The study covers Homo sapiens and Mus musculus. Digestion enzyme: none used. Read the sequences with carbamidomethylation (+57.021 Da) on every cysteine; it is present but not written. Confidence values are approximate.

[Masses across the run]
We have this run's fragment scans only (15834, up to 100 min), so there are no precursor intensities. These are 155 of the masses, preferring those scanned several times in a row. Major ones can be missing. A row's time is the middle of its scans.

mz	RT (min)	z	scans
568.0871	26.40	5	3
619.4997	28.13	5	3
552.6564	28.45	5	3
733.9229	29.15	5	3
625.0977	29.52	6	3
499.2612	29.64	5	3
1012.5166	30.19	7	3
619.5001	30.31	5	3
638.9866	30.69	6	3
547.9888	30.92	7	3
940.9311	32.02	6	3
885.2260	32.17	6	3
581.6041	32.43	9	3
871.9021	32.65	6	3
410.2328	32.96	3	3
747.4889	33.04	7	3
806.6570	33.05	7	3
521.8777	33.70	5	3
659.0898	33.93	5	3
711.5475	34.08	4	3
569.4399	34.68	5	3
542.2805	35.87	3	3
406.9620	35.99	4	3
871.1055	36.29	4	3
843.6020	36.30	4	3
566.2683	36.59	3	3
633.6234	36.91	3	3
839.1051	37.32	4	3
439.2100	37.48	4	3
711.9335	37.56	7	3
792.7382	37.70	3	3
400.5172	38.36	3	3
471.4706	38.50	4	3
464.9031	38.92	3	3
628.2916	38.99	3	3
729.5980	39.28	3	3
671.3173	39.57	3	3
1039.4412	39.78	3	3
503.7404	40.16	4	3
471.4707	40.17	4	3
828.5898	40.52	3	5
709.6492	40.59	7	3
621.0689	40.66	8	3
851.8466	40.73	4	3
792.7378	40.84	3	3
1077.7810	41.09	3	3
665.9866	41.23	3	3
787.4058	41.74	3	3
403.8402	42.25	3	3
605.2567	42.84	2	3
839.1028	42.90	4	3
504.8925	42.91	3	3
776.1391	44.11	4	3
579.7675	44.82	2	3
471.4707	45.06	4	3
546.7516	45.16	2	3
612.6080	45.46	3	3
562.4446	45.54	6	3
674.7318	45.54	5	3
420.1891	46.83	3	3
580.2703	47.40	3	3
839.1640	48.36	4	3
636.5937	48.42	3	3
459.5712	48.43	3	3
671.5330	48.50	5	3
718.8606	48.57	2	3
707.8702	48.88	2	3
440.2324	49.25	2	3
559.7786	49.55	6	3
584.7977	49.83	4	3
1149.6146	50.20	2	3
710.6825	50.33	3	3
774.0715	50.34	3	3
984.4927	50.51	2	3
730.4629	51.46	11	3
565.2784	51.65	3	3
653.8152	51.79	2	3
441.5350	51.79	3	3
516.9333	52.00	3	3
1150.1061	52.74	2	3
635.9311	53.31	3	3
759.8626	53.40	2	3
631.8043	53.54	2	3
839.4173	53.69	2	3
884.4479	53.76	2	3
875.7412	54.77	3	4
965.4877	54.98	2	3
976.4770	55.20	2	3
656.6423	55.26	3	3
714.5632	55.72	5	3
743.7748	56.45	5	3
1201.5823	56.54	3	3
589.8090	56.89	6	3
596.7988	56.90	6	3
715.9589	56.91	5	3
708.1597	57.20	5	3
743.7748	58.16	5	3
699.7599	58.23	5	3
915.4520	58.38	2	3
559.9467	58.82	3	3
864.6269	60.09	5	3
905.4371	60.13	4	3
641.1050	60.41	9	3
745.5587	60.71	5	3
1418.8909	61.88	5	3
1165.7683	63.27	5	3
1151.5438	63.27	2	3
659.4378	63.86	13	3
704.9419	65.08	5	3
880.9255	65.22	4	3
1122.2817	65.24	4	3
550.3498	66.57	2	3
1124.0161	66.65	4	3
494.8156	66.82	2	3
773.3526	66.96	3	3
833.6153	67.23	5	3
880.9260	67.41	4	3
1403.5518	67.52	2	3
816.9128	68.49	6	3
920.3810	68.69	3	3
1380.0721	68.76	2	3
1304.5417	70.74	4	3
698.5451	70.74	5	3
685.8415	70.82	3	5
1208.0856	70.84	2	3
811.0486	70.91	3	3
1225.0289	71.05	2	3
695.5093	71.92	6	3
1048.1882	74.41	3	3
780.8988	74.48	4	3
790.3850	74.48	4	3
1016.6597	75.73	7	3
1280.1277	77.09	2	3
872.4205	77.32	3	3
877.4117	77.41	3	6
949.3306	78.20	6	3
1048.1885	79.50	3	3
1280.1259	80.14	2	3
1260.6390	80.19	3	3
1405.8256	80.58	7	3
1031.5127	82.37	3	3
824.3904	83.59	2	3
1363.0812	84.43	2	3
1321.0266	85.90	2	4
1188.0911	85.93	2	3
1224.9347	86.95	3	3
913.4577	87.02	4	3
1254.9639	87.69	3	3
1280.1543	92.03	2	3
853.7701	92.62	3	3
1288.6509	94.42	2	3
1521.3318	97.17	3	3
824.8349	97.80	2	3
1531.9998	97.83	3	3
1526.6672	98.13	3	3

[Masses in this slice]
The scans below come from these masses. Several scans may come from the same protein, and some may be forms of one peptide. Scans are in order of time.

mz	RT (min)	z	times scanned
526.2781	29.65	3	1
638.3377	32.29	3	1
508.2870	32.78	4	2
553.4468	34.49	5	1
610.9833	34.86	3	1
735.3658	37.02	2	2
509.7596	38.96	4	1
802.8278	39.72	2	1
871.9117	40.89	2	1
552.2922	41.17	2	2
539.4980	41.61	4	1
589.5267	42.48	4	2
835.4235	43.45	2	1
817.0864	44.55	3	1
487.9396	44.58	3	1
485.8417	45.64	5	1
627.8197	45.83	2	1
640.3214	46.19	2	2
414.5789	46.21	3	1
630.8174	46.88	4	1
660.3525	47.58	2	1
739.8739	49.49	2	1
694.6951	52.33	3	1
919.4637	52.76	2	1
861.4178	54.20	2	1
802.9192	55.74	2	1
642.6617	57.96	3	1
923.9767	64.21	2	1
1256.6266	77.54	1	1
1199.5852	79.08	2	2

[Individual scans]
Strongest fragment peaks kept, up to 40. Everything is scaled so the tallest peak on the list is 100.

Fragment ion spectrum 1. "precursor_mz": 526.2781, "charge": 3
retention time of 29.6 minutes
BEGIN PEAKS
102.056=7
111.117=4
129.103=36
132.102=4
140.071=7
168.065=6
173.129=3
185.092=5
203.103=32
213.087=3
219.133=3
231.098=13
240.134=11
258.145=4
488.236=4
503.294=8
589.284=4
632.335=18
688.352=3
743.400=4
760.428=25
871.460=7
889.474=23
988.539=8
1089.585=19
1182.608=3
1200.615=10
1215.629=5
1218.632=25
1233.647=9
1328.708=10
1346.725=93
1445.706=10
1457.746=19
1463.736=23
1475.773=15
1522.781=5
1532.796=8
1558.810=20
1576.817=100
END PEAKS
Assigned peaks: 132.10 = y1+; 219.13 = y2+; 503.29 = y4+; 632.34 = y5+; 760.43 = y6+; 889.47 = y7+; 988.54 = y8+; 1089.59 = y9+; 1218.63 = y10+; 1346.73 = y11+; 1475.77 = y12+; 231.10 = b2+; 488.24 = b4+; 589.28 = b5+; 688.35 = b6+; 1445.71 = b12+; 743.40 = y6-NH3+; 871.46 = y7-H2O+; 1200.62 = y10-H2O+; 1328.71 = y11-H2O+; 1457.75 = y12-H2O+; 213.09 = b2-H2O+; 203.10 = a2+; 1576.82 = p+; 240.13 = int EK-H2O; 258.15 = int EK; 102.06 = imm(E)
Top candidate: TEKETVEKERQSI
P(correct): 99%
Protein: Secretogranin-3 (Scg3, P47867, Mus musculus)

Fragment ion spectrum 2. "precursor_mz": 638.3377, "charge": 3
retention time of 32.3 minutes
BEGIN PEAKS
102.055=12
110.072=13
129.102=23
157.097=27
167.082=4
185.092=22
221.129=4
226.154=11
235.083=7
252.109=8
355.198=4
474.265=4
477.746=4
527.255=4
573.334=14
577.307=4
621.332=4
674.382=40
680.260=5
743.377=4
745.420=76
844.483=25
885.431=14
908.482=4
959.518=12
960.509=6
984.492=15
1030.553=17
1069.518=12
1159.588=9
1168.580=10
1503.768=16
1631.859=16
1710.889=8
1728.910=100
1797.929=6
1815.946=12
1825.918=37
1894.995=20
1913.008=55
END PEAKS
Assigned peaks: 474.27 = y4+; 573.33 = y5+; 674.38 = y6+; 745.42 = y7+; 844.48 = y8+; 959.52 = y9+; 1030.55 = y10+; 1159.59 = y11+; 1503.77 = y14+; 1631.86 = y15+; 1728.91 = y16+; 1815.95 = y17+; 908.48 = y17++; 185.09 = b2+; 477.75 = b9++; 1069.52 = b10+; 1168.58 = b11+; 743.38 = y14-H2O++; 1710.89 = y16-H2O+; 1797.93 = y17-H2O+; 167.08 = b2-H2O+; 157.10 = a2+; 1913.01 = p+; 226.15 = int PK; 355.20 = int PKE; 102.06 = imm(E)
Top candidate: PSPKESKEADVATVRLGE
P(correct): 99%
Protein: Secretogranin-1 (Chgb, P16014, Mus musculus)

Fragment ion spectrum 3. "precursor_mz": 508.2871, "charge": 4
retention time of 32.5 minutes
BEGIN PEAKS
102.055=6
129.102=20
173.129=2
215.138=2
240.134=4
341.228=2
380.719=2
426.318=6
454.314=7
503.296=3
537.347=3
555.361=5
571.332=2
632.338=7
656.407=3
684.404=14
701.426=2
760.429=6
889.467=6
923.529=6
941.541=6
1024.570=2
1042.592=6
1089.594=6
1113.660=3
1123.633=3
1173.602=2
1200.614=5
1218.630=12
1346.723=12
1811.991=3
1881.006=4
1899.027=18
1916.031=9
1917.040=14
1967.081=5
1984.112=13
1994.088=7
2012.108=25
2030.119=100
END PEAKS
Against scan 1, this peptide measures about 453.31 Da heavier. Shared peaks include that scan's y4+, y5+, y6+, y7+, y9+, y10+ and y11+. Shifted by that mass: that scan's b2+ to 684.40 (b6+ here), b4+ to 941.54 (b8+ here), b5+ to 1042.59 (b9+ here), b12+ to 1899.03 (b16+ here).
Assigned peaks: 503.30 = y4+; 632.34 = y5+; 760.43 = y6+; 380.72 = y6++; 889.47 = y7+; 1089.59 = y9+; 1218.63 = y10+; 1346.72 = y11+; 1917.04 = y16+; 341.23 = b3+; 454.31 = b4+; 555.36 = b5+; 684.40 = b6+; 941.54 = b8+; 1042.59 = b9+; 571.33 = b10++; 1811.99 = b15+; 1899.03 = b16+; 1200.61 = y10-H2O+; 537.35 = b5-H2O+; 923.53 = b8-H2O+; 1024.57 = b9-H2O+; 1123.63 = b10-H2O+; 1881.01 = b16-H2O+; 426.32 = a4+; 656.41 = a6+; 2030.12 = p+; 215.14 = int IT; 102.06 = imm(E)
Top candidate: LRAITEKETVEKERQSI
P(correct): 99%
Protein: Secretogranin-3 (Scg3, P47867, Mus musculus)

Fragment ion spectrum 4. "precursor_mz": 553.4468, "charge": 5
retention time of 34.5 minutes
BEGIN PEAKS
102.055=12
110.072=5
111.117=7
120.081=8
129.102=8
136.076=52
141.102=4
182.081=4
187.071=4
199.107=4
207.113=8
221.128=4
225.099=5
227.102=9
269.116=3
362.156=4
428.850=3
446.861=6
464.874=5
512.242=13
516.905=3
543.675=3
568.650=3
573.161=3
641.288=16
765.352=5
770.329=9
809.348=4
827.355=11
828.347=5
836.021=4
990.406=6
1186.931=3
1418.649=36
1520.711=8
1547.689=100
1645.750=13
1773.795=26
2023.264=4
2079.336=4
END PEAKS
Assigned peaks: 182.08 = y1+; 269.12 = y2+; 512.24 = y4+; 641.29 = y5+; 770.33 = y6+; 827.36 = y7+; 990.41 = y8+; 225.10 = b2+; 362.16 = b3+; 1418.65 = b12+; 1547.69 = b13+; 1773.80 = b15+; 809.35 = y7-H2O+; 765.35 = b13-H2O++; 187.07 = int GE; 199.11 = int EP-CO; 227.10 = int EP; 102.06 = imm(E); 110.07 = imm(H); 136.08 = imm(Y)
Top candidate: SHHLAHYRASEEEPEYGEESRSY
P(correct): 99%
Protein: Secretogranin-1 (Chgb, P16014, Mus musculus)

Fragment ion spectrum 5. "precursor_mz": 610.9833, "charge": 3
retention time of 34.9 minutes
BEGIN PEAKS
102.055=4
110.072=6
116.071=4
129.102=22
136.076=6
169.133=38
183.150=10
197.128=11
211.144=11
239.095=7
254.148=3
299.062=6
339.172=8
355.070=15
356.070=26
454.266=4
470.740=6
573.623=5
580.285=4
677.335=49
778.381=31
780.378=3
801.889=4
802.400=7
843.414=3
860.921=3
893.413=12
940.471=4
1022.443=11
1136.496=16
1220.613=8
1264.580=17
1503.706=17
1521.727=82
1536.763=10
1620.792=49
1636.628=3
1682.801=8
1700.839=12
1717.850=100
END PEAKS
Assigned peaks: 580.29 = y4+; 677.34 = y5+; 339.17 = y5++; 778.38 = y6+; 893.41 = y7+; 1022.44 = y8+; 1136.50 = y9+; 1264.58 = y10+; 1521.73 = y13+; 1620.79 = y14+; 1717.85 = y15+; 211.14 = b2+; 454.27 = b5+; 1503.71 = y13-H2O+; 801.89 = y14-H2O++; 1700.84 = y15-NH3+; 183.15 = a2+; 169.13 = int PV-CO; 197.13 = int PV; 254.15 = int PVG; 102.06 = imm(E); 136.08 = imm(Y)
Top candidate: IPVGSLKNEDTPNRQY
P(correct): 99%
Protein: Secretogranin-2 (Scg2, Q03517, Mus musculus)

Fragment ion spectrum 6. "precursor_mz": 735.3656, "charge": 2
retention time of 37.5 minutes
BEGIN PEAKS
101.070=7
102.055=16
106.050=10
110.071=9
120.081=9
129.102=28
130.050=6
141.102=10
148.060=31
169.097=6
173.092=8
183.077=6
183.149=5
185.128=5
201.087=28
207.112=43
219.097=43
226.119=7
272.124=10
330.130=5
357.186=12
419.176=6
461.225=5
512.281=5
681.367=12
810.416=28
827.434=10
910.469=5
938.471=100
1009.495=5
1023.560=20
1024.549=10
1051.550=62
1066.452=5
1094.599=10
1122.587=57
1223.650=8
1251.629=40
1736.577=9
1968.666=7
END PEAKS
Assigned peaks: 148.06 = y1+; 219.10 = y2+; 419.18 = y4+; 201.09 = b2+; 357.19 = b3+; 681.37 = b6+; 810.42 = b7+; 938.47 = b8+; 1051.55 = b9+; 1122.59 = b10+; 1251.63 = b11+; 130.05 = y1-H2O+; 330.13 = y3-H2O+; 183.08 = b2-H2O+; 461.23 = b8-NH3++; 173.09 = a2+; 910.47 = a8+; 1023.56 = a9+; 1094.60 = a10+; 185.13 = int IA; 272.12 = int AEA; 101.07 = imm(Q); 102.06 = imm(E)
Top candidate: AERPLNEQIAEAE
P(correct): 99%
Protein: Secretogranin-3 (Scg3, P47867, Mus musculus)

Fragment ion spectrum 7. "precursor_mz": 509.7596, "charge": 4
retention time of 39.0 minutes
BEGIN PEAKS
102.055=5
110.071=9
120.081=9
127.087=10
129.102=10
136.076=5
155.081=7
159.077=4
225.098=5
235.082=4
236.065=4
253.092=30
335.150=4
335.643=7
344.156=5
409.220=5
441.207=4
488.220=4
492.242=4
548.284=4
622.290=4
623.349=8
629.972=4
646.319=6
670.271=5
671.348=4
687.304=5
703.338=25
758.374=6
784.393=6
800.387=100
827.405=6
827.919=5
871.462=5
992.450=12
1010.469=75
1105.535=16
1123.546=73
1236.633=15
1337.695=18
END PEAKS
Assigned peaks: 646.32 = y5+; 703.34 = y6+; 800.39 = y7+; 253.09 = b2+; 441.21 = b8++; 1010.47 = b9+; 1123.55 = b10+; 1236.63 = b11+; 235.08 = b2-H2O+; 992.45 = b9-H2O+; 1105.54 = b10-H2O+; 225.10 = a2+; 127.09 = int PG-CO; 155.08 = int PG; 102.06 = imm(E); 110.07 = imm(H)
Top candidate: DHSGVQRTELLPGDRENL
P(correct): 90%
Protein: Insulin-like growth factor-binding protein 7 (Igfbp7, Q61581, Mus musculus)

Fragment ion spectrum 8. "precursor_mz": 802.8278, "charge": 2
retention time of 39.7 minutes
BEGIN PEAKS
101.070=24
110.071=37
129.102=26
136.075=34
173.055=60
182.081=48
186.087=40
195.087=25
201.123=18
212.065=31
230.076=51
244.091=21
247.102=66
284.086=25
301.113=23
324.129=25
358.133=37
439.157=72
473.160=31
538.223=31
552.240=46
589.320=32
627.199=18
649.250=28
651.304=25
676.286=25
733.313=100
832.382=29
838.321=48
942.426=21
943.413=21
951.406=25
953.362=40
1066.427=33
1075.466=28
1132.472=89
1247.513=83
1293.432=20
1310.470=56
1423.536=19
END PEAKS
Assigned peaks: 182.08 = y1+; 676.29 = y5+; 733.31 = y6+; 832.38 = y7+; 1075.47 = y9+; 1247.51 = y11+; 173.06 = b2+; 230.08 = b3+; 358.13 = b4+; 473.16 = b5+; 1066.43 = b11+; 1310.47 = b13+; 942.43 = y8-H2O+; 943.41 = y8-NH3+; 212.07 = b3-H2O+; 627.20 = b7-H2O+; 186.09 = int GQ; 195.09 = int GH; 244.09 = int QD; 301.11 = int GQD; 324.13 = int GHE; 439.16 = int GHED; 101.07 = imm(Q); 110.07 = imm(H); 136.08 = imm(Y)
Top candidate: DGGQDGDQVGHEDLY
P(correct): 99%
Protein: Proenkephalin-B (Pdyn, O35417, Mus musculus)

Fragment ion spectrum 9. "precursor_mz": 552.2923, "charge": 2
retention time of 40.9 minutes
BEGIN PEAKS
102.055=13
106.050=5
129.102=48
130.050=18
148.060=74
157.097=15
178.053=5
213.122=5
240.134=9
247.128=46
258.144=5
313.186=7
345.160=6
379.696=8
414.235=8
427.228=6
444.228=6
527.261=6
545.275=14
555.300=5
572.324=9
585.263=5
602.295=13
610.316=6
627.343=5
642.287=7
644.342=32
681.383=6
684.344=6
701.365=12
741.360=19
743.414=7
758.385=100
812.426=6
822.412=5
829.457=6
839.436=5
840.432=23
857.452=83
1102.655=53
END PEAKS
Assigned peaks: 148.06 = y1+; 247.13 = y2+; 157.10 = b2+; 414.24 = b4+; 545.28 = b5+; 644.34 = b6+; 758.39 = b7+; 379.70 = b7++; 857.45 = b8+; 130.05 = y1-H2O+; 527.26 = b5-H2O+; 741.36 = b7-NH3+; 839.44 = b8-H2O+; 840.43 = b8-NH3+; 129.10 = a2+; 258.14 = a3+; 829.46 = a8+; 313.19 = int VNV; 345.16 = int MVN; 444.23 = int MVNV; 102.06 = imm(E)
Top candidate: GVEKMVNVVE
P(correct): 98%
Protein: Neuroendocrine convertase 1 (Pcsk1, P63239, Mus musculus)

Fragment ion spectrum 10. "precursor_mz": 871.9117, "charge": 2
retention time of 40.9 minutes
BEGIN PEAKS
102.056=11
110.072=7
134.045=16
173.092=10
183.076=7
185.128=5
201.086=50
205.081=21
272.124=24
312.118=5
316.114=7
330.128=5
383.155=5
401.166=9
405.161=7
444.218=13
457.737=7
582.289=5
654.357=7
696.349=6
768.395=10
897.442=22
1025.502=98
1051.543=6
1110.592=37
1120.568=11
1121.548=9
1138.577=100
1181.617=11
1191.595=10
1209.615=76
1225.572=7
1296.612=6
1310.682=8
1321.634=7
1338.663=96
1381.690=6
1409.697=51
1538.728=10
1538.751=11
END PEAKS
Assigned peaks: 134.05 = y1+; 205.08 = y2+; 405.16 = y4+; 444.22 = b4+; 654.36 = b6+; 768.40 = b7+; 897.44 = b8+; 1025.50 = b9+; 1138.58 = b10+; 1209.62 = b11+; 1338.66 = b12+; 1409.70 = b13+; 1538.75 = b14+; 316.11 = y3-H2O+; 1120.57 = b10-H2O+; 1121.55 = b10-NH3+; 1191.60 = b11-H2O+; 1321.63 = b12-NH3+; 696.35 = b13-H2O++; 1110.59 = a10+; 1181.62 = a11+; 173.09 = int AE-CO; 183.08 = int AE-H2O; 185.13 = int IA; 201.09 = int AE; 272.12 = int AEA; 312.12 = int EAE-H2O; 330.13 = int EAE; 401.17 = int AEAE; 582.29 = int PLNEQ; 102.06 = imm(E)
Top candidate: SAERPLNEQIAEAEAD
P(correct): 99%
Protein: Secretogranin-3 (Scg3, P47867, Mus musculus)

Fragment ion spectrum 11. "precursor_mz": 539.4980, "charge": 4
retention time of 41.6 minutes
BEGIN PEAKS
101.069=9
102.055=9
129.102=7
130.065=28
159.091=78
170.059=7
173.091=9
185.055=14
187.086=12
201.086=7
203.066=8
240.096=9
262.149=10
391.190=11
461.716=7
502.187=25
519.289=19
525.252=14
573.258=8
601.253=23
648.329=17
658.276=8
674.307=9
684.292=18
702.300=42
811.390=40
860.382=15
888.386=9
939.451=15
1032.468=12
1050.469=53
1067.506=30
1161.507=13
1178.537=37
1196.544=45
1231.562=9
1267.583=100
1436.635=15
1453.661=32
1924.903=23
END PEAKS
Assigned peaks: 262.15 = y2+; 391.19 = y3+; 519.29 = y4+; 648.33 = y5+; 811.39 = y6+; 939.45 = y7+; 1067.51 = y8+; 1196.54 = y9+; 1267.58 = y10+; 1453.66 = y11+; 1924.90 = y15+; 502.19 = b4+; 601.25 = b5+; 702.30 = b6+; 888.39 = b7+; 461.72 = y7-NH3++; 1050.47 = y8-NH3+; 525.25 = y8-H2O++; 1178.54 = y9-H2O+; 1436.64 = y11-NH3+; 684.29 = b6-H2O+; 203.07 = a2+; 573.26 = a5+; 674.31 = a6+; 860.38 = a7+; 173.09 = int AE-CO; 201.09 = int AE; 101.07 = imm(Q); 102.06 = imm(E); 159.09 = imm(W)
Top candidate: DDDRVTWAEQQYEKERS
P(correct): 99%
Protein: Neuroendocrine convertase 1 (Pcsk1, P63239, Mus musculus)

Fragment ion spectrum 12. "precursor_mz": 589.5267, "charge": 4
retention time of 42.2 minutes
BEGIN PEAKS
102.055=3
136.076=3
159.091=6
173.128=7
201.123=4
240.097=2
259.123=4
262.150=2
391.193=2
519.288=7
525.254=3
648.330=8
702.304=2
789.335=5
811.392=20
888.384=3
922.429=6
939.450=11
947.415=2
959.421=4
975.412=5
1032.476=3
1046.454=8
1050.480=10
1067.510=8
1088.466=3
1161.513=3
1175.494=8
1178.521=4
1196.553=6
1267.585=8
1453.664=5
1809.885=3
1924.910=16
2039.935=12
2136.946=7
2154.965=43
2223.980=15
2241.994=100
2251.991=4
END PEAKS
Against scan 11, the neutral mass is about 200.11 Da heavier. The peaks in common include that scan's y5+, y6+, y7+, y8+, y9+, y10+, y11+ and y15+. Moved by the same mass: scan 11's b4+ to 702.30 (b6+ here).
Assigned peaks: 262.15 = y2+; 391.19 = y3+; 519.29 = y4+; 648.33 = y5+; 811.39 = y6+; 939.45 = y7+; 1067.51 = y8+; 1196.55 = y9+; 1267.59 = y10+; 1453.66 = y11+; 1809.89 = y14+; 1924.91 = y15+; 2039.94 = y16+; 2154.97 = y17+; 2241.99 = y18+; 201.12 = b2+; 702.30 = b6+; 922.43 = y7-NH3+; 1050.48 = y8-NH3+; 525.25 = y8-H2O++; 2136.95 = y17-H2O+; 2223.98 = y18-H2O+; 173.13 = a2+; 102.06 = imm(E); 136.08 = imm(Y); 159.09 = imm(W)
Top candidate: LSDDDRVTWAEQQYEKERS
P(correct): 99%
Protein: Neuroendocrine convertase 1 (Pcsk1, P63239, Mus musculus)

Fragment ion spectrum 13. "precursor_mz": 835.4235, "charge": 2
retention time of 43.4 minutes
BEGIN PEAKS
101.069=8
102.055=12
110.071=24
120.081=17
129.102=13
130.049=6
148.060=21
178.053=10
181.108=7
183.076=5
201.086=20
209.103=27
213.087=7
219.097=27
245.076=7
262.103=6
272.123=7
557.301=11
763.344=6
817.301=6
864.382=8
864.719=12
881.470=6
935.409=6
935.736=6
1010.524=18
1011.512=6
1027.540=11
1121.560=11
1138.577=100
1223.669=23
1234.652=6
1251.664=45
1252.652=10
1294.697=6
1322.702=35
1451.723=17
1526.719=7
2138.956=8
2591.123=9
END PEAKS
Compared with scan 6, this peptide measures about 200.12 Da heavier. Recurring here: scan 6's y1+ and y2+. Shifted by that mass: scan 6's b3+ to 557.30 (b5+ here), b6+ to 881.47 (b8+ here), b7+ to 1010.52 (b9+ here), b8+ to 1138.58 (b10+ here), b9+ to 1251.66 (b11+ here).
Assigned peaks: 148.06 = y1+; 219.10 = y2+; 557.30 = b5+; 881.47 = b8+; 1010.52 = b9+; 1138.58 = b10+; 1251.66 = b11+; 1322.70 = b12+; 130.05 = y1-H2O+; 201.09 = y2-H2O+; 1121.56 = b10-NH3+; 1234.65 = b11-NH3+; 1223.67 = a11+; 1294.70 = a12+; 272.12 = int AEA; 101.07 = imm(Q); 102.06 = imm(E)
Top candidate: LSAERPLNEQIAEAE
P(correct): 99%
Protein: Secretogranin-3 (Scg3, P47867, Mus musculus)

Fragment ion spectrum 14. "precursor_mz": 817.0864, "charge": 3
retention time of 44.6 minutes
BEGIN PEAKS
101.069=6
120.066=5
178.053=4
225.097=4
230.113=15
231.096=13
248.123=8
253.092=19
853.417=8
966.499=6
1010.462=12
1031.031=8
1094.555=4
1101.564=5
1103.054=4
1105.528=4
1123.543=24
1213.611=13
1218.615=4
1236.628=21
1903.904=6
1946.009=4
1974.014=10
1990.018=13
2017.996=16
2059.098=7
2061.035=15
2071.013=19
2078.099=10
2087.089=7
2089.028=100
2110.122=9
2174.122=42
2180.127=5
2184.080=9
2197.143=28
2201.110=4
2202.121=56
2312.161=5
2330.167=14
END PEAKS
Relative to scan 7, this peptide measures about 413.23 Da heavier. Recurring here: that scan's b2+, b9+, b10+ and b11+. Moved by the same mass: scan 7's y7+ to 1213.61 (y11+ here).
Assigned peaks: 120.07 = y1+; 248.12 = y2+; 1213.61 = y11+; 2110.12 = y19+; 2197.14 = y20+; 253.09 = b2+; 1010.46 = b9+; 1123.54 = b10+; 1236.63 = b11+; 2018.00 = b18+; 2089.03 = b19+; 2202.12 = b20+; 1101.56 = b20++; 2330.17 = b21+; 230.11 = y2-H2O+; 231.10 = y2-NH3+; 2180.13 = y20-NH3+; 1105.53 = b10-H2O+; 1218.62 = b11-H2O+; 2071.01 = b19-H2O+; 2312.16 = b21-H2O+; 225.10 = a2+; 2061.04 = a19+; 2174.12 = a20+
Top candidate: DHSGVQRTELLPGDRENLAIQT
P(correct): 90%
Protein: Insulin-like growth factor-binding protein 7 (Igfbp7, Q61581, Mus musculus)

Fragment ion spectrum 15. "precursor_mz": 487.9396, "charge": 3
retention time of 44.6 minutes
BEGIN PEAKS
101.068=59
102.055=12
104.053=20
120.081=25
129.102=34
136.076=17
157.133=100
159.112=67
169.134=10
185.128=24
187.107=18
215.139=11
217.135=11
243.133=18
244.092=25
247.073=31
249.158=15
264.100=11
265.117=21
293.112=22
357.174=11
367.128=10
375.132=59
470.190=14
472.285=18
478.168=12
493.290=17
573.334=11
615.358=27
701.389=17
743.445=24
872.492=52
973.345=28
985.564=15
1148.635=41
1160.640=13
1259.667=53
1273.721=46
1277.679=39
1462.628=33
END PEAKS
Assigned peaks: 615.36 = y5+; 743.45 = y6+; 872.49 = y7+; 985.56 = y8+; 493.29 = y8++; 1148.64 = y9+; 1277.68 = y10+; 185.13 = b2+; 1259.67 = y10-H2O+; 157.13 = a2+; 102.06 = imm(E); 136.08 = imm(Y)
Top candidate: ALEYIEKLRQQA
P(correct): 99%
Protein: Secretogranin-2 (Scg2, Q03517, Mus musculus)

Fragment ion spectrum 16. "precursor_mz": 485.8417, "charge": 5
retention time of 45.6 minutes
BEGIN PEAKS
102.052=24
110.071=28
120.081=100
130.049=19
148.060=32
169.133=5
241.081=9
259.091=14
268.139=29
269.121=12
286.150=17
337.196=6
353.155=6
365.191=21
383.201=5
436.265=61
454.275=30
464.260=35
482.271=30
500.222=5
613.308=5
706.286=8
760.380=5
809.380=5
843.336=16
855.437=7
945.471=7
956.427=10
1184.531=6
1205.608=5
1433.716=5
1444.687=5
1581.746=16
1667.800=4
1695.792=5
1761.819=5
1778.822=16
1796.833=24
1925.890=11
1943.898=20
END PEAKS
Assigned peaks: 148.06 = y1+; 706.29 = y6+; 843.34 = y7+; 956.43 = y8+; 1184.53 = y10+; 1444.69 = y12+; 1581.75 = y13+; 1695.79 = y14+; 1796.83 = y15+; 1943.90 = y16+; 286.15 = b2+; 383.20 = b3+; 482.27 = b4+; 130.05 = y1-H2O+; 259.09 = y2-H2O+; 1778.82 = y15-H2O+; 1925.89 = y16-H2O+; 268.14 = b2-H2O+; 269.12 = b2-NH3+; 365.19 = b3-H2O+; 464.26 = b4-H2O+; 454.28 = a4+; 353.16 = int TNH; 500.22 = int FTNH; 110.07 = imm(H); 120.08 = imm(F)
Top candidate: ERPVFTNHFLVELHKDGEEE
P(correct): 99%
Protein: Neuroendocrine convertase 2 (Pcsk2, P21661, Mus musculus)

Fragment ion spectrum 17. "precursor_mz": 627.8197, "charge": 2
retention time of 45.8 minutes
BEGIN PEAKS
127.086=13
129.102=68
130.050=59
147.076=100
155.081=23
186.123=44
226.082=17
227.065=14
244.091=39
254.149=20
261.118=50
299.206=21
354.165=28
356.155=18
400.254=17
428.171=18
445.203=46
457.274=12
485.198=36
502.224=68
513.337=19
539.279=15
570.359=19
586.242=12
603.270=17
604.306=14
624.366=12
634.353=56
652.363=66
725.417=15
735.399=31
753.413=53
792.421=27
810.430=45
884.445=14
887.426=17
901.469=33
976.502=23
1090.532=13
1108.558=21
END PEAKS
Assigned peaks: 147.08 = y1+; 261.12 = y2+; 445.20 = y4+; 502.22 = y5+; 603.27 = y6+; 901.47 = y9+; 354.17 = b3+; 539.28 = b5+; 652.36 = b6+; 753.41 = b7+; 810.43 = b8+; 1108.56 = b11+; 130.05 = y1-NH3+; 244.09 = y2-NH3+; 428.17 = y4-NH3+; 485.20 = y5-NH3+; 586.24 = y6-NH3+; 884.45 = y9-NH3+; 634.35 = b6-H2O+; 735.40 = b7-H2O+; 792.42 = b8-H2O+; 976.50 = b10-H2O+; 624.37 = a6+; 725.42 = a7+; 127.09 = int GP-CO; 155.08 = int GP; 186.12 = int GK; 299.21 = int LGK; 356.16 = int GPSN; 400.25 = int GKLT
Top candidate: [Gln->pyro-Glu]-QELGKLTGPSNQ
P(correct): 99%
Protein: Secretogranin-2 (Scg2, Q03517, Mus musculus)

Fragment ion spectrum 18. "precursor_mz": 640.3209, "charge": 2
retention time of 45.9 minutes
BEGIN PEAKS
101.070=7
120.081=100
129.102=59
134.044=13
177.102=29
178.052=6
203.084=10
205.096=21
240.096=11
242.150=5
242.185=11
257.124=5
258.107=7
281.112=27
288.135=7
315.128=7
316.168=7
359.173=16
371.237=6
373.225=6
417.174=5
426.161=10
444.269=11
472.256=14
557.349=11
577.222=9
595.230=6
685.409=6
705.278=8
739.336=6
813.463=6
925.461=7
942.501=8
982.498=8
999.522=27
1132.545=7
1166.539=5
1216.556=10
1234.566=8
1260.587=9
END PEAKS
Assigned peaks: 134.04 = y1+; 281.11 = y2+; 595.23 = y5+; 1166.54 = y10+; 242.19 = b2+; 373.23 = b3+; 444.27 = b4+; 557.35 = b5+; 685.41 = b6+; 813.46 = b7+; 942.50 = b8+; 999.52 = b9+; 577.22 = y5-H2O+; 705.28 = y6-H2O+; 982.50 = b9-NH3+; 177.10 = int GF-CO; 203.08 = int MA; 205.10 = int GF; 240.10 = int QE-H2O; 242.15 = int LQ; 257.12 = int QQ; 258.11 = int QE; 315.13 = int QEG; 316.17 = int MAL; 101.07 = imm(Q); 120.08 = imm(F)
Top candidate: IKMALQQEGFD
P(correct): 99%
Protein: Neuroendocrine convertase 2 (Pcsk2, P21661, Mus musculus)

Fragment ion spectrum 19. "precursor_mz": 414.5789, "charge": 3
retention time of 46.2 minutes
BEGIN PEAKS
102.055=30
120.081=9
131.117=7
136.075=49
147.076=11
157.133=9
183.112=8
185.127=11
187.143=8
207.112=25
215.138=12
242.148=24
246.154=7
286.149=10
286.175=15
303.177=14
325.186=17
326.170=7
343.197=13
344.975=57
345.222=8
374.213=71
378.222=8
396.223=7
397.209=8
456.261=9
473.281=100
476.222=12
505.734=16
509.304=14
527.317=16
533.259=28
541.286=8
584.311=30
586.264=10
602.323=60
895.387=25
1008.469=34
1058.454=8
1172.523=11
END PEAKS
Assigned peaks: 147.08 = y1+; 303.18 = y2+; 374.21 = y3+; 473.28 = y4+; 602.32 = y5+; 242.15 = b2+; 343.20 = b3+; 527.32 = b5+; 286.15 = y2-NH3+; 584.31 = y5-H2O+; 325.19 = b3-H2O+; 326.17 = b3-NH3+; 509.30 = b5-H2O+; 157.13 = int LA-CO; 185.13 = int LA; 187.14 = int TL-CO; 215.14 = int TL; 286.18 = int TLA; 102.06 = imm(E)
Top candidate: LQTLALEVARQ
P(correct): 90%
Protein: Insulin-1 (Ins1, P01325, Mus musculus)

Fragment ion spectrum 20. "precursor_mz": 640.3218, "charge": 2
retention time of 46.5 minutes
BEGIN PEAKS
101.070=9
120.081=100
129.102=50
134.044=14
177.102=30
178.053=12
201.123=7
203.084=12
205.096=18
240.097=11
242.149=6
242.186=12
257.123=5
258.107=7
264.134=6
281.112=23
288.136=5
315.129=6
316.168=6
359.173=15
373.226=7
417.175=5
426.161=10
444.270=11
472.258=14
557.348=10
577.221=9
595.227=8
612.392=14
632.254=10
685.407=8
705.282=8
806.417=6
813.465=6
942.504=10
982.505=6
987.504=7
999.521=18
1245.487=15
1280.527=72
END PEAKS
Same precursor as scan 18. Recurring here: scan 18's b5+, b6+, b7+, b8+, b9+, y1+, y2+ and y5+.
Assigned peaks: 134.04 = y1+; 281.11 = y2+; 595.23 = y5+; 242.19 = b2+; 373.23 = b3+; 444.27 = b4+; 557.35 = b5+; 685.41 = b6+; 813.47 = b7+; 942.50 = b8+; 999.52 = b9+; 577.22 = y5-H2O+; 705.28 = y6-H2O+; 982.51 = b9-NH3+; 177.10 = int GF-CO; 203.08 = int MA; 205.10 = int GF; 240.10 = int QE-H2O; 242.15 = int LQ; 257.12 = int QQ; 258.11 = int QE; 315.13 = int QEG; 316.17 = int MAL; 101.07 = imm(Q); 120.08 = imm(F)
Top candidate: IKMALQQEGFD
P(correct): 99%
Protein: Neuroendocrine convertase 2 (Pcsk2, P21661, Mus musculus)

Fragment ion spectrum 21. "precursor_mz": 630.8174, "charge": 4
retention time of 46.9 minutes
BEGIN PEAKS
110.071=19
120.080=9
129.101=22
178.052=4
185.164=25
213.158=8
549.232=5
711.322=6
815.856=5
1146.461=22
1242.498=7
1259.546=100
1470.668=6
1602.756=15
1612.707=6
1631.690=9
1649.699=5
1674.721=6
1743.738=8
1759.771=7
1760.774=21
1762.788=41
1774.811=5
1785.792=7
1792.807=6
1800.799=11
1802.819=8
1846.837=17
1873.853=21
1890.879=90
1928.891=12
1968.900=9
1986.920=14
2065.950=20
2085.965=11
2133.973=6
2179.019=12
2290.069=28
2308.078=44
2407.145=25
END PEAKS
Assigned peaks: 1800.80 = y17+; 1928.89 = y18+; 2065.95 = y19+; 2179.02 = y20+; 2308.08 = y21+; 2407.15 = y22+; 213.16 = b2+; 2290.07 = y21-H2O+; 185.16 = a2+; 110.07 = imm(H); 120.08 = imm(F)
Top candidate: LVELHKDGEEEARQVAAEHGFGV
P(correct): 90%
Protein: Neuroendocrine convertase 2 (Pcsk2, P21661, Mus musculus)

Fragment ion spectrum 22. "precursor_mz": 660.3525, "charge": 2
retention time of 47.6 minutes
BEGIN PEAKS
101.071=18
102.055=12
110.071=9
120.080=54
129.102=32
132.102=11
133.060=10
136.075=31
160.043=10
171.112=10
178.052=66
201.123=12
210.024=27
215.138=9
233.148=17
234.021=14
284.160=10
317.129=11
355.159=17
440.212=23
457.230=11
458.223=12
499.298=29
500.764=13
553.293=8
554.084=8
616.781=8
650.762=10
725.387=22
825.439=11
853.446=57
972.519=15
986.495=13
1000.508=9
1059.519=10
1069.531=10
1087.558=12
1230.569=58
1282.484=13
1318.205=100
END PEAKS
Assigned peaks: 132.10 = y1+; 233.15 = y2+; 499.30 = b4+; 725.39 = b6+; 853.45 = b7+; 1000.51 = b8+; 500.76 = b8++; 1087.56 = b9+; 215.14 = y2-H2O+; 1069.53 = b9-H2O+; 972.52 = a8+; 355.16 = int PEQ; 101.07 = imm(Q); 102.06 = imm(E); 120.08 = imm(F)
Top candidate: RQLTPEQFSTL
P(correct): 90%

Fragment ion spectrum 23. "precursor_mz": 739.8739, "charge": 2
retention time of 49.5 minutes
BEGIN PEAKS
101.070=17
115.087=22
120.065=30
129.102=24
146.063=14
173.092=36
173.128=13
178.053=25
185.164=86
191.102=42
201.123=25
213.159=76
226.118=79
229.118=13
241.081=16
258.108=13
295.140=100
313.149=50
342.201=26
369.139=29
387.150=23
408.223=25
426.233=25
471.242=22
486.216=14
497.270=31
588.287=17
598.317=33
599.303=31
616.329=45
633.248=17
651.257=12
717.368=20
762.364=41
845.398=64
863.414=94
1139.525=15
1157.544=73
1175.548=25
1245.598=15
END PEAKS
Assigned peaks: 120.07 = y1+; 191.10 = y2+; 616.33 = y6+; 717.37 = y7+; 213.16 = b2+; 342.20 = b3+; 471.24 = b4+; 599.30 = b5+; 762.36 = b6+; 863.41 = b7+; 1175.55 = b10+; 173.09 = y2-H2O+; 598.32 = y6-H2O+; 845.40 = b7-H2O+; 1157.54 = b10-H2O+; 185.16 = a2+; 173.13 = int SL-CO; 201.12 = int SL; 226.12 = int PQ; 229.12 = int VE; 258.11 = int EQ; 295.14 = int PQS-H2O; 313.15 = int PQS; 369.14 = int EEQ-H2O; 387.15 = int EEQ; 426.23 = int PQSL; 486.22 = int VEEQ; 497.27 = int PQSLA; 101.07 = imm(Q)
Top candidate: IVEEQYTPQSLAT
P(correct): 99%
Protein: Secretogranin-2 (Scg2, Q03517, Mus musculus)

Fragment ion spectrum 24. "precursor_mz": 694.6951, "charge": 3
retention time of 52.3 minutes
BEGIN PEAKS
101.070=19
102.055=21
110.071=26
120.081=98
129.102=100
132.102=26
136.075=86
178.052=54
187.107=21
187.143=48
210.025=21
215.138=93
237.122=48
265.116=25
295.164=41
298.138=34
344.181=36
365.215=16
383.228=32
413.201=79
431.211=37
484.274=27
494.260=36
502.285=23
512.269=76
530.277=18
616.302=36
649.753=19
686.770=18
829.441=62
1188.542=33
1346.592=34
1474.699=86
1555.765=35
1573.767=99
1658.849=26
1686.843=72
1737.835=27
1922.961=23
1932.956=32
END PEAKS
Assigned peaks: 132.10 = y1+; 295.16 = y2+; 616.30 = b5+; 1188.54 = b10+; 1346.59 = b12+; 1474.70 = b13+; 1573.77 = b14+; 1686.84 = b15+; 1555.77 = b14-H2O+; 1932.96 = b17-H2O+; 1658.85 = a15+; 101.07 = imm(Q); 102.06 = imm(E); 136.08 = imm(Y)
Top candidate: RESKDQLSEDASKVITYL
P(correct): 90%
Protein: Secretogranin-2 (Scg2, Q03517, Mus musculus)

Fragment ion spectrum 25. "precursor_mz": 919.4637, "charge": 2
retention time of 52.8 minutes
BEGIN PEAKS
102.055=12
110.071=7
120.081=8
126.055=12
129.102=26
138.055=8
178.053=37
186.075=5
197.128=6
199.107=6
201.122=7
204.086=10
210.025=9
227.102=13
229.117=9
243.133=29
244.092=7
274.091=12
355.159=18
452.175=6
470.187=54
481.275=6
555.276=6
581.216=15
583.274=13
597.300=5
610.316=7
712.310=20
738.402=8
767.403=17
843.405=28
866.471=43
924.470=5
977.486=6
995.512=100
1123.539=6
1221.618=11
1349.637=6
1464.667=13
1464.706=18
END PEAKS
Assigned peaks: 843.41 = y7+; 597.30 = b6+; 767.40 = b8+; 866.47 = b9+; 995.51 = b10+; 1221.62 = b12+; 1464.71 = b14+; 243.13 = y2-H2O+; 977.49 = b10-H2O+; 199.11 = int EP-CO; 201.12 = int VE-CO; 227.10 = int EP; 229.12 = int VE; 244.09 = int QD; 355.16 = int PEQ; 470.19 = int PEQD; 481.28 = int PNGLV; 583.27 = int PEQDL; 610.32 = int PNGLVE; 712.31 = int PEQDLE; 102.06 = imm(E)
Top candidate: AGEKPNGLVEPEQDLEL
P(correct): 90%
Protein: Secretogranin-2 (Scg2, Q03517, Mus musculus)

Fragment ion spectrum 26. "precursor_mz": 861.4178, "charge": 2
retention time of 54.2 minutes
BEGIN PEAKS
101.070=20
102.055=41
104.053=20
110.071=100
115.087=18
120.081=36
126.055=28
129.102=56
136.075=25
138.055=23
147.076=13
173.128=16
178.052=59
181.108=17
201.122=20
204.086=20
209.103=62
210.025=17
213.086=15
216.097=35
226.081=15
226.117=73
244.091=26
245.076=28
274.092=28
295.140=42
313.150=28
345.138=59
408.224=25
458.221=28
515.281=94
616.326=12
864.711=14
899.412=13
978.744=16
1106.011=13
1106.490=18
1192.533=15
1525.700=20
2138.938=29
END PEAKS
Assigned peaks: 515.28 = y5+; 616.33 = y6+; 216.10 = b2+; 345.14 = b3+; 458.22 = b4+; 1106.49 = b9+; 295.14 = int PQS-H2O; 313.15 = int PQS; 101.07 = imm(Q); 102.06 = imm(E); 136.08 = imm(Y)
Top candidate: TNEIVEEQYTPQSLA
P(correct): 90%
Protein: Secretogranin-2 (Scg2, Q03517, Mus musculus)

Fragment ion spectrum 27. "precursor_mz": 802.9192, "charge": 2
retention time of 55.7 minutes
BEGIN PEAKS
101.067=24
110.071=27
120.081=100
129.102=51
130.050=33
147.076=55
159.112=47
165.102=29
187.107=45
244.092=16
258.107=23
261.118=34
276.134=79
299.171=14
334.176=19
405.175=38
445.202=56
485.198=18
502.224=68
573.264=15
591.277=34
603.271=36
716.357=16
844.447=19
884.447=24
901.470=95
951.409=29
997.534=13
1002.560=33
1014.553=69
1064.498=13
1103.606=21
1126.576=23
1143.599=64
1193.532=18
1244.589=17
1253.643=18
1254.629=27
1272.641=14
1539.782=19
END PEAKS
Relative to scan 17, the neutral mass is about 350.20 Da heavier. The peaks in common include scan 17's y1+, y2+, y4+, y5+, y6+ and y9+. Moved by the same mass: that scan's b6+ to 1002.56 (b9+ here), b7+ to 1103.61 (b10+ here).
Assigned peaks: 147.08 = y1+; 261.12 = y2+; 445.20 = y4+; 502.22 = y5+; 603.27 = y6+; 716.36 = y7+; 844.45 = y8+; 901.47 = y9+; 1014.55 = y10+; 1143.60 = y11+; 187.11 = b2+; 334.18 = b3+; 591.28 = b5+; 1002.56 = b9+; 1103.61 = b10+; 130.05 = y1-NH3+; 244.09 = y2-NH3+; 485.20 = y5-NH3+; 884.45 = y9-NH3+; 997.53 = y10-NH3+; 1126.58 = y11-NH3+; 1253.64 = y12-H2O+; 1254.63 = y12-NH3+; 573.26 = b5-H2O+; 159.11 = a2+; 258.11 = int QE; 276.13 = int FQ; 405.18 = int FQE; 120.08 = imm(F)
Top candidate: SVFQELGKLTGPSNQ
P(correct): 99%
Protein: Secretogranin-2 (Scg2, Q03517, Mus musculus)

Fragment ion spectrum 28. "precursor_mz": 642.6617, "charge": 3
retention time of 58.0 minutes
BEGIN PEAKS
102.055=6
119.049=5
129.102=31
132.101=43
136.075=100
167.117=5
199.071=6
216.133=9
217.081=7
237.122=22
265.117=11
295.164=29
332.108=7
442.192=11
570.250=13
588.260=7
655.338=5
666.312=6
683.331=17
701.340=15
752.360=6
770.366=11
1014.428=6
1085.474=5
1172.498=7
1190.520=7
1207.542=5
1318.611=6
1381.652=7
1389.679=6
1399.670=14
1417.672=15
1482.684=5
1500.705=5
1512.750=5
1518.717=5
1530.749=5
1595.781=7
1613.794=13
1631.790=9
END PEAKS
Against scan 24, this peptide measures about 156.10 Da lighter. Recurring here: that scan's y1+ and y2+. Moved by the same mass: that scan's b13+ to 1318.61 (b12+ here), b14+ to 1417.67 (b13+ here), b15+ to 1530.75 (b14+ here).
Assigned peaks: 132.10 = y1+; 295.16 = y2+; 217.08 = b2+; 588.26 = b5+; 701.34 = b6+; 1190.52 = b11+; 1318.61 = b12+; 1417.67 = b13+; 1530.75 = b14+; 1631.79 = b15+; 199.07 = b2-H2O+; 442.19 = b4-H2O+; 570.25 = b5-H2O+; 683.33 = b6-H2O+; 770.37 = b7-H2O+; 1014.43 = b9-H2O+; 1085.47 = b10-H2O+; 1172.50 = b11-H2O+; 1399.67 = b13-H2O+; 1512.75 = b14-H2O+; 1613.79 = b15-H2O+; 102.06 = a1+; 1389.68 = a13+; 216.13 = int SK; 237.12 = int TY-CO; 265.12 = int TY; 332.11 = int SED; 136.08 = imm(Y)
Top candidate: ESKDQLSEDASKVITYL
P(correct): 99%
Protein: Secretogranin-2 (Scg2, Q03517, Mus musculus)

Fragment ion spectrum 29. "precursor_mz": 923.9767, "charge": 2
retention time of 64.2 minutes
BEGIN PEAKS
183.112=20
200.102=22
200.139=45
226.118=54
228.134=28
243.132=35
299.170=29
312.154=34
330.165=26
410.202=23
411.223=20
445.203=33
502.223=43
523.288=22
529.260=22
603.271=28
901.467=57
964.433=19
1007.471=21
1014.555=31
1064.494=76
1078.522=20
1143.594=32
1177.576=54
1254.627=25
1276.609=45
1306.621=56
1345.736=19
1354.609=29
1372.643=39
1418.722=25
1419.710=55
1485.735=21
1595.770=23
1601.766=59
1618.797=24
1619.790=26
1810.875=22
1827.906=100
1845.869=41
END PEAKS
Against scan 27, the neutral mass is about 242.12 Da heavier. Recurring here: scan 27's y4+, y5+, y6+, y9+, y10+ and y11+. Moved by the same mass: that scan's b10+ to 1345.74 (b12+ here).
Assigned peaks: 445.20 = y4+; 502.22 = y5+; 603.27 = y6+; 901.47 = y9+; 1014.56 = y10+; 1143.59 = y11+; 1418.72 = y13+; 243.13 = b2+; 330.17 = b3+; 1345.74 = b12+; 1254.63 = y12-NH3+; 312.15 = b3-H2O+; 411.22 = b4-H2O+
Top candidate: LESVFQELGKLTGPSNQ
P(correct): 99%
Protein: Secretogranin-2 (Scg2, Q03517, Mus musculus)

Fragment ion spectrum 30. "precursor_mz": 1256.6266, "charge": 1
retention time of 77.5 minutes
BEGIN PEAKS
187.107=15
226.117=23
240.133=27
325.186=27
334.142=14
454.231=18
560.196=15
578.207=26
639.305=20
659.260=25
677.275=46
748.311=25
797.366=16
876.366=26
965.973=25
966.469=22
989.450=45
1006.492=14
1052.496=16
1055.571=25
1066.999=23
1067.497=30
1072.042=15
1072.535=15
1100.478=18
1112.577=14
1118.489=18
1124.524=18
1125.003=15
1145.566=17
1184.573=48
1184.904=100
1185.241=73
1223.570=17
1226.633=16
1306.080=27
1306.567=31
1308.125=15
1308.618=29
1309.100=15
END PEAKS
Assigned peaks: 226.12 = b3+; 325.19 = b4+
Top candidate: APGVAQEQSWLA
P(correct): 60%
Protein: Astacin-like metalloendopeptidase (ASTL, Q6HA08, Homo sapiens), if the peptide is right

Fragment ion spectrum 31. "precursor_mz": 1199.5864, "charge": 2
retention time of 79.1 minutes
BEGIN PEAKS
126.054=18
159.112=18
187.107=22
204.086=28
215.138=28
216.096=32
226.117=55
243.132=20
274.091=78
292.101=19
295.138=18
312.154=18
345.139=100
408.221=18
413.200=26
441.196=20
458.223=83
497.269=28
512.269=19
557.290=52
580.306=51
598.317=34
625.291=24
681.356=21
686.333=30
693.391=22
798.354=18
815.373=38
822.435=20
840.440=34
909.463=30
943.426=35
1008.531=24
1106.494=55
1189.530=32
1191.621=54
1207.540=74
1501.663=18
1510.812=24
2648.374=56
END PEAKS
Compared with scan 26, this peptide measures about 676.34 Da heavier. Shared peaks include scan 26's b2+, b3+, b4+ and b9+. Moved by the same mass: that scan's y5+ to 1191.62 (y11+ here).
Assigned peaks: 1191.62 = y11+; 216.10 = b2+; 345.14 = b3+; 458.22 = b4+; 557.29 = b5+; 686.33 = b6+; 815.37 = b7+; 943.43 = b8+; 1106.49 = b9+; 1207.54 = b10+; 441.20 = b4-NH3+; 798.35 = b7-NH3+; 1189.53 = b10-H2O+; 1501.66 = b13-H2O+; 159.11 = int SV-CO; 187.11 = int SV; 215.14 = int TL; 226.12 = int PQ; 243.13 = int EI; 497.27 = int PQSLA; 598.32 = int PQSLAT
Top candidate: TNEIVEEQYTPQSLATLESVF
P(correct): 90%
Protein: Secretogranin-2 (Scg2, Q03517, Mus musculus)

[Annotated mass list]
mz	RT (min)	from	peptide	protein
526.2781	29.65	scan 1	TEKETVEKERQSI	Scg3
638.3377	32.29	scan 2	PSPKESKEADVATVRLGE	Chgb
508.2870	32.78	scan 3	LRAITEKETVEKERQSI	Scg3
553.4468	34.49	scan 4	SHHLAHYRASEEEPEYGEESRSY	Chgb
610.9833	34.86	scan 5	IPVGSLKNEDTPNRQY	Scg2
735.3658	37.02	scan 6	AERPLNEQIAEAE	Scg3
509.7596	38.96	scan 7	DHSGVQRTELLPGDRENL	Igfbp7
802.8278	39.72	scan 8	DGGQDGDQVGHEDLY	Pdyn
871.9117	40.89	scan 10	SAERPLNEQIAEAEAD	Scg3
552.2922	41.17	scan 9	GVEKMVNVVE	Pcsk1
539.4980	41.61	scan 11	DDDRVTWAEQQYEKERS	Pcsk1
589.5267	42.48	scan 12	LSDDDRVTWAEQQYEKERS	Pcsk1
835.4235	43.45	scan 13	LSAERPLNEQIAEAE	Scg3
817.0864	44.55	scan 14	DHSGVQRTELLPGDRENLAIQT	Igfbp7
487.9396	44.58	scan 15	ALEYIEKLRQQA	Scg2
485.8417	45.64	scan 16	ERPVFTNHFLVELHKDGEEE	Pcsk2
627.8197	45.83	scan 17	[Gln->pyro-Glu]-QELGKLTGPSNQ	Scg2
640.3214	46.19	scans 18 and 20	IKMALQQEGFD	Pcsk2
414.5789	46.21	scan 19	LQTLALEVARQ	Ins1
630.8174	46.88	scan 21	LVELHKDGEEEARQVAAEHGFGV	Pcsk2
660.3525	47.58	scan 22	RQLTPEQFSTL	-
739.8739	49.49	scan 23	IVEEQYTPQSLAT	Scg2
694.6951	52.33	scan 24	RESKDQLSEDASKVITYL	Scg2
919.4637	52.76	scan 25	AGEKPNGLVEPEQDLEL	Scg2
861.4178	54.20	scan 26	TNEIVEEQYTPQSLA	Scg2
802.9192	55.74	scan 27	SVFQELGKLTGPSNQ	Scg2
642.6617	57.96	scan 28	ESKDQLSEDASKVITYL	Scg2
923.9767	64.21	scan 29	LESVFQELGKLTGPSNQ	Scg2
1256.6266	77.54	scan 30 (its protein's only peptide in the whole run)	APGVAQEQSWLA (uncertain)	ASTL, if the peptide is right (rests on one peptide)
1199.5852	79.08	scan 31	TNEIVEEQYTPQSLATLESVF	Scg2

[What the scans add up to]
- Scans 1, 3, 6, 10 and 13: 5 peptides of Secretogranin-3 (Scg3, P47867, Mus musculus). These scans cover residues 39-55 and 81-97 of its 471 residues.
- Scans 2 and 4: 2 peptides of Secretogranin-1 (Chgb, P16014, Mus musculus). These scans cover residues 313-330 and 333-355 of its 677 residues.
- Scans 5, 15, 17, 23, 24, 25, 26, 27, 28, 29 and 31: 11 peptides of Secretogranin-2 (Scg2, Q03517, Mus musculus). These scans cover residues 58-69, 184-216, 299-316, 373-389 and 569-584 of its 617 residues.
- Scans 7 and 14: 2 peptides of Insulin-like growth factor-binding protein 7 (Igfbp7, Q61581, Mus musculus). These scans cover residues 198-219 of its 281 residues.
- Scans 9, 11 and 12: 3 peptides of Neuroendocrine convertase 1 (Pcsk1, P63239, Mus musculus). These scans cover residues 90-108 and 619-628 of its 753 residues.
- Scans 16, 18, 20 and 21: 3 peptides of Neuroendocrine convertase 2 (Pcsk2, P21661, Mus musculus). These scans cover residues 25-56 and 94-104 of its 637 residues.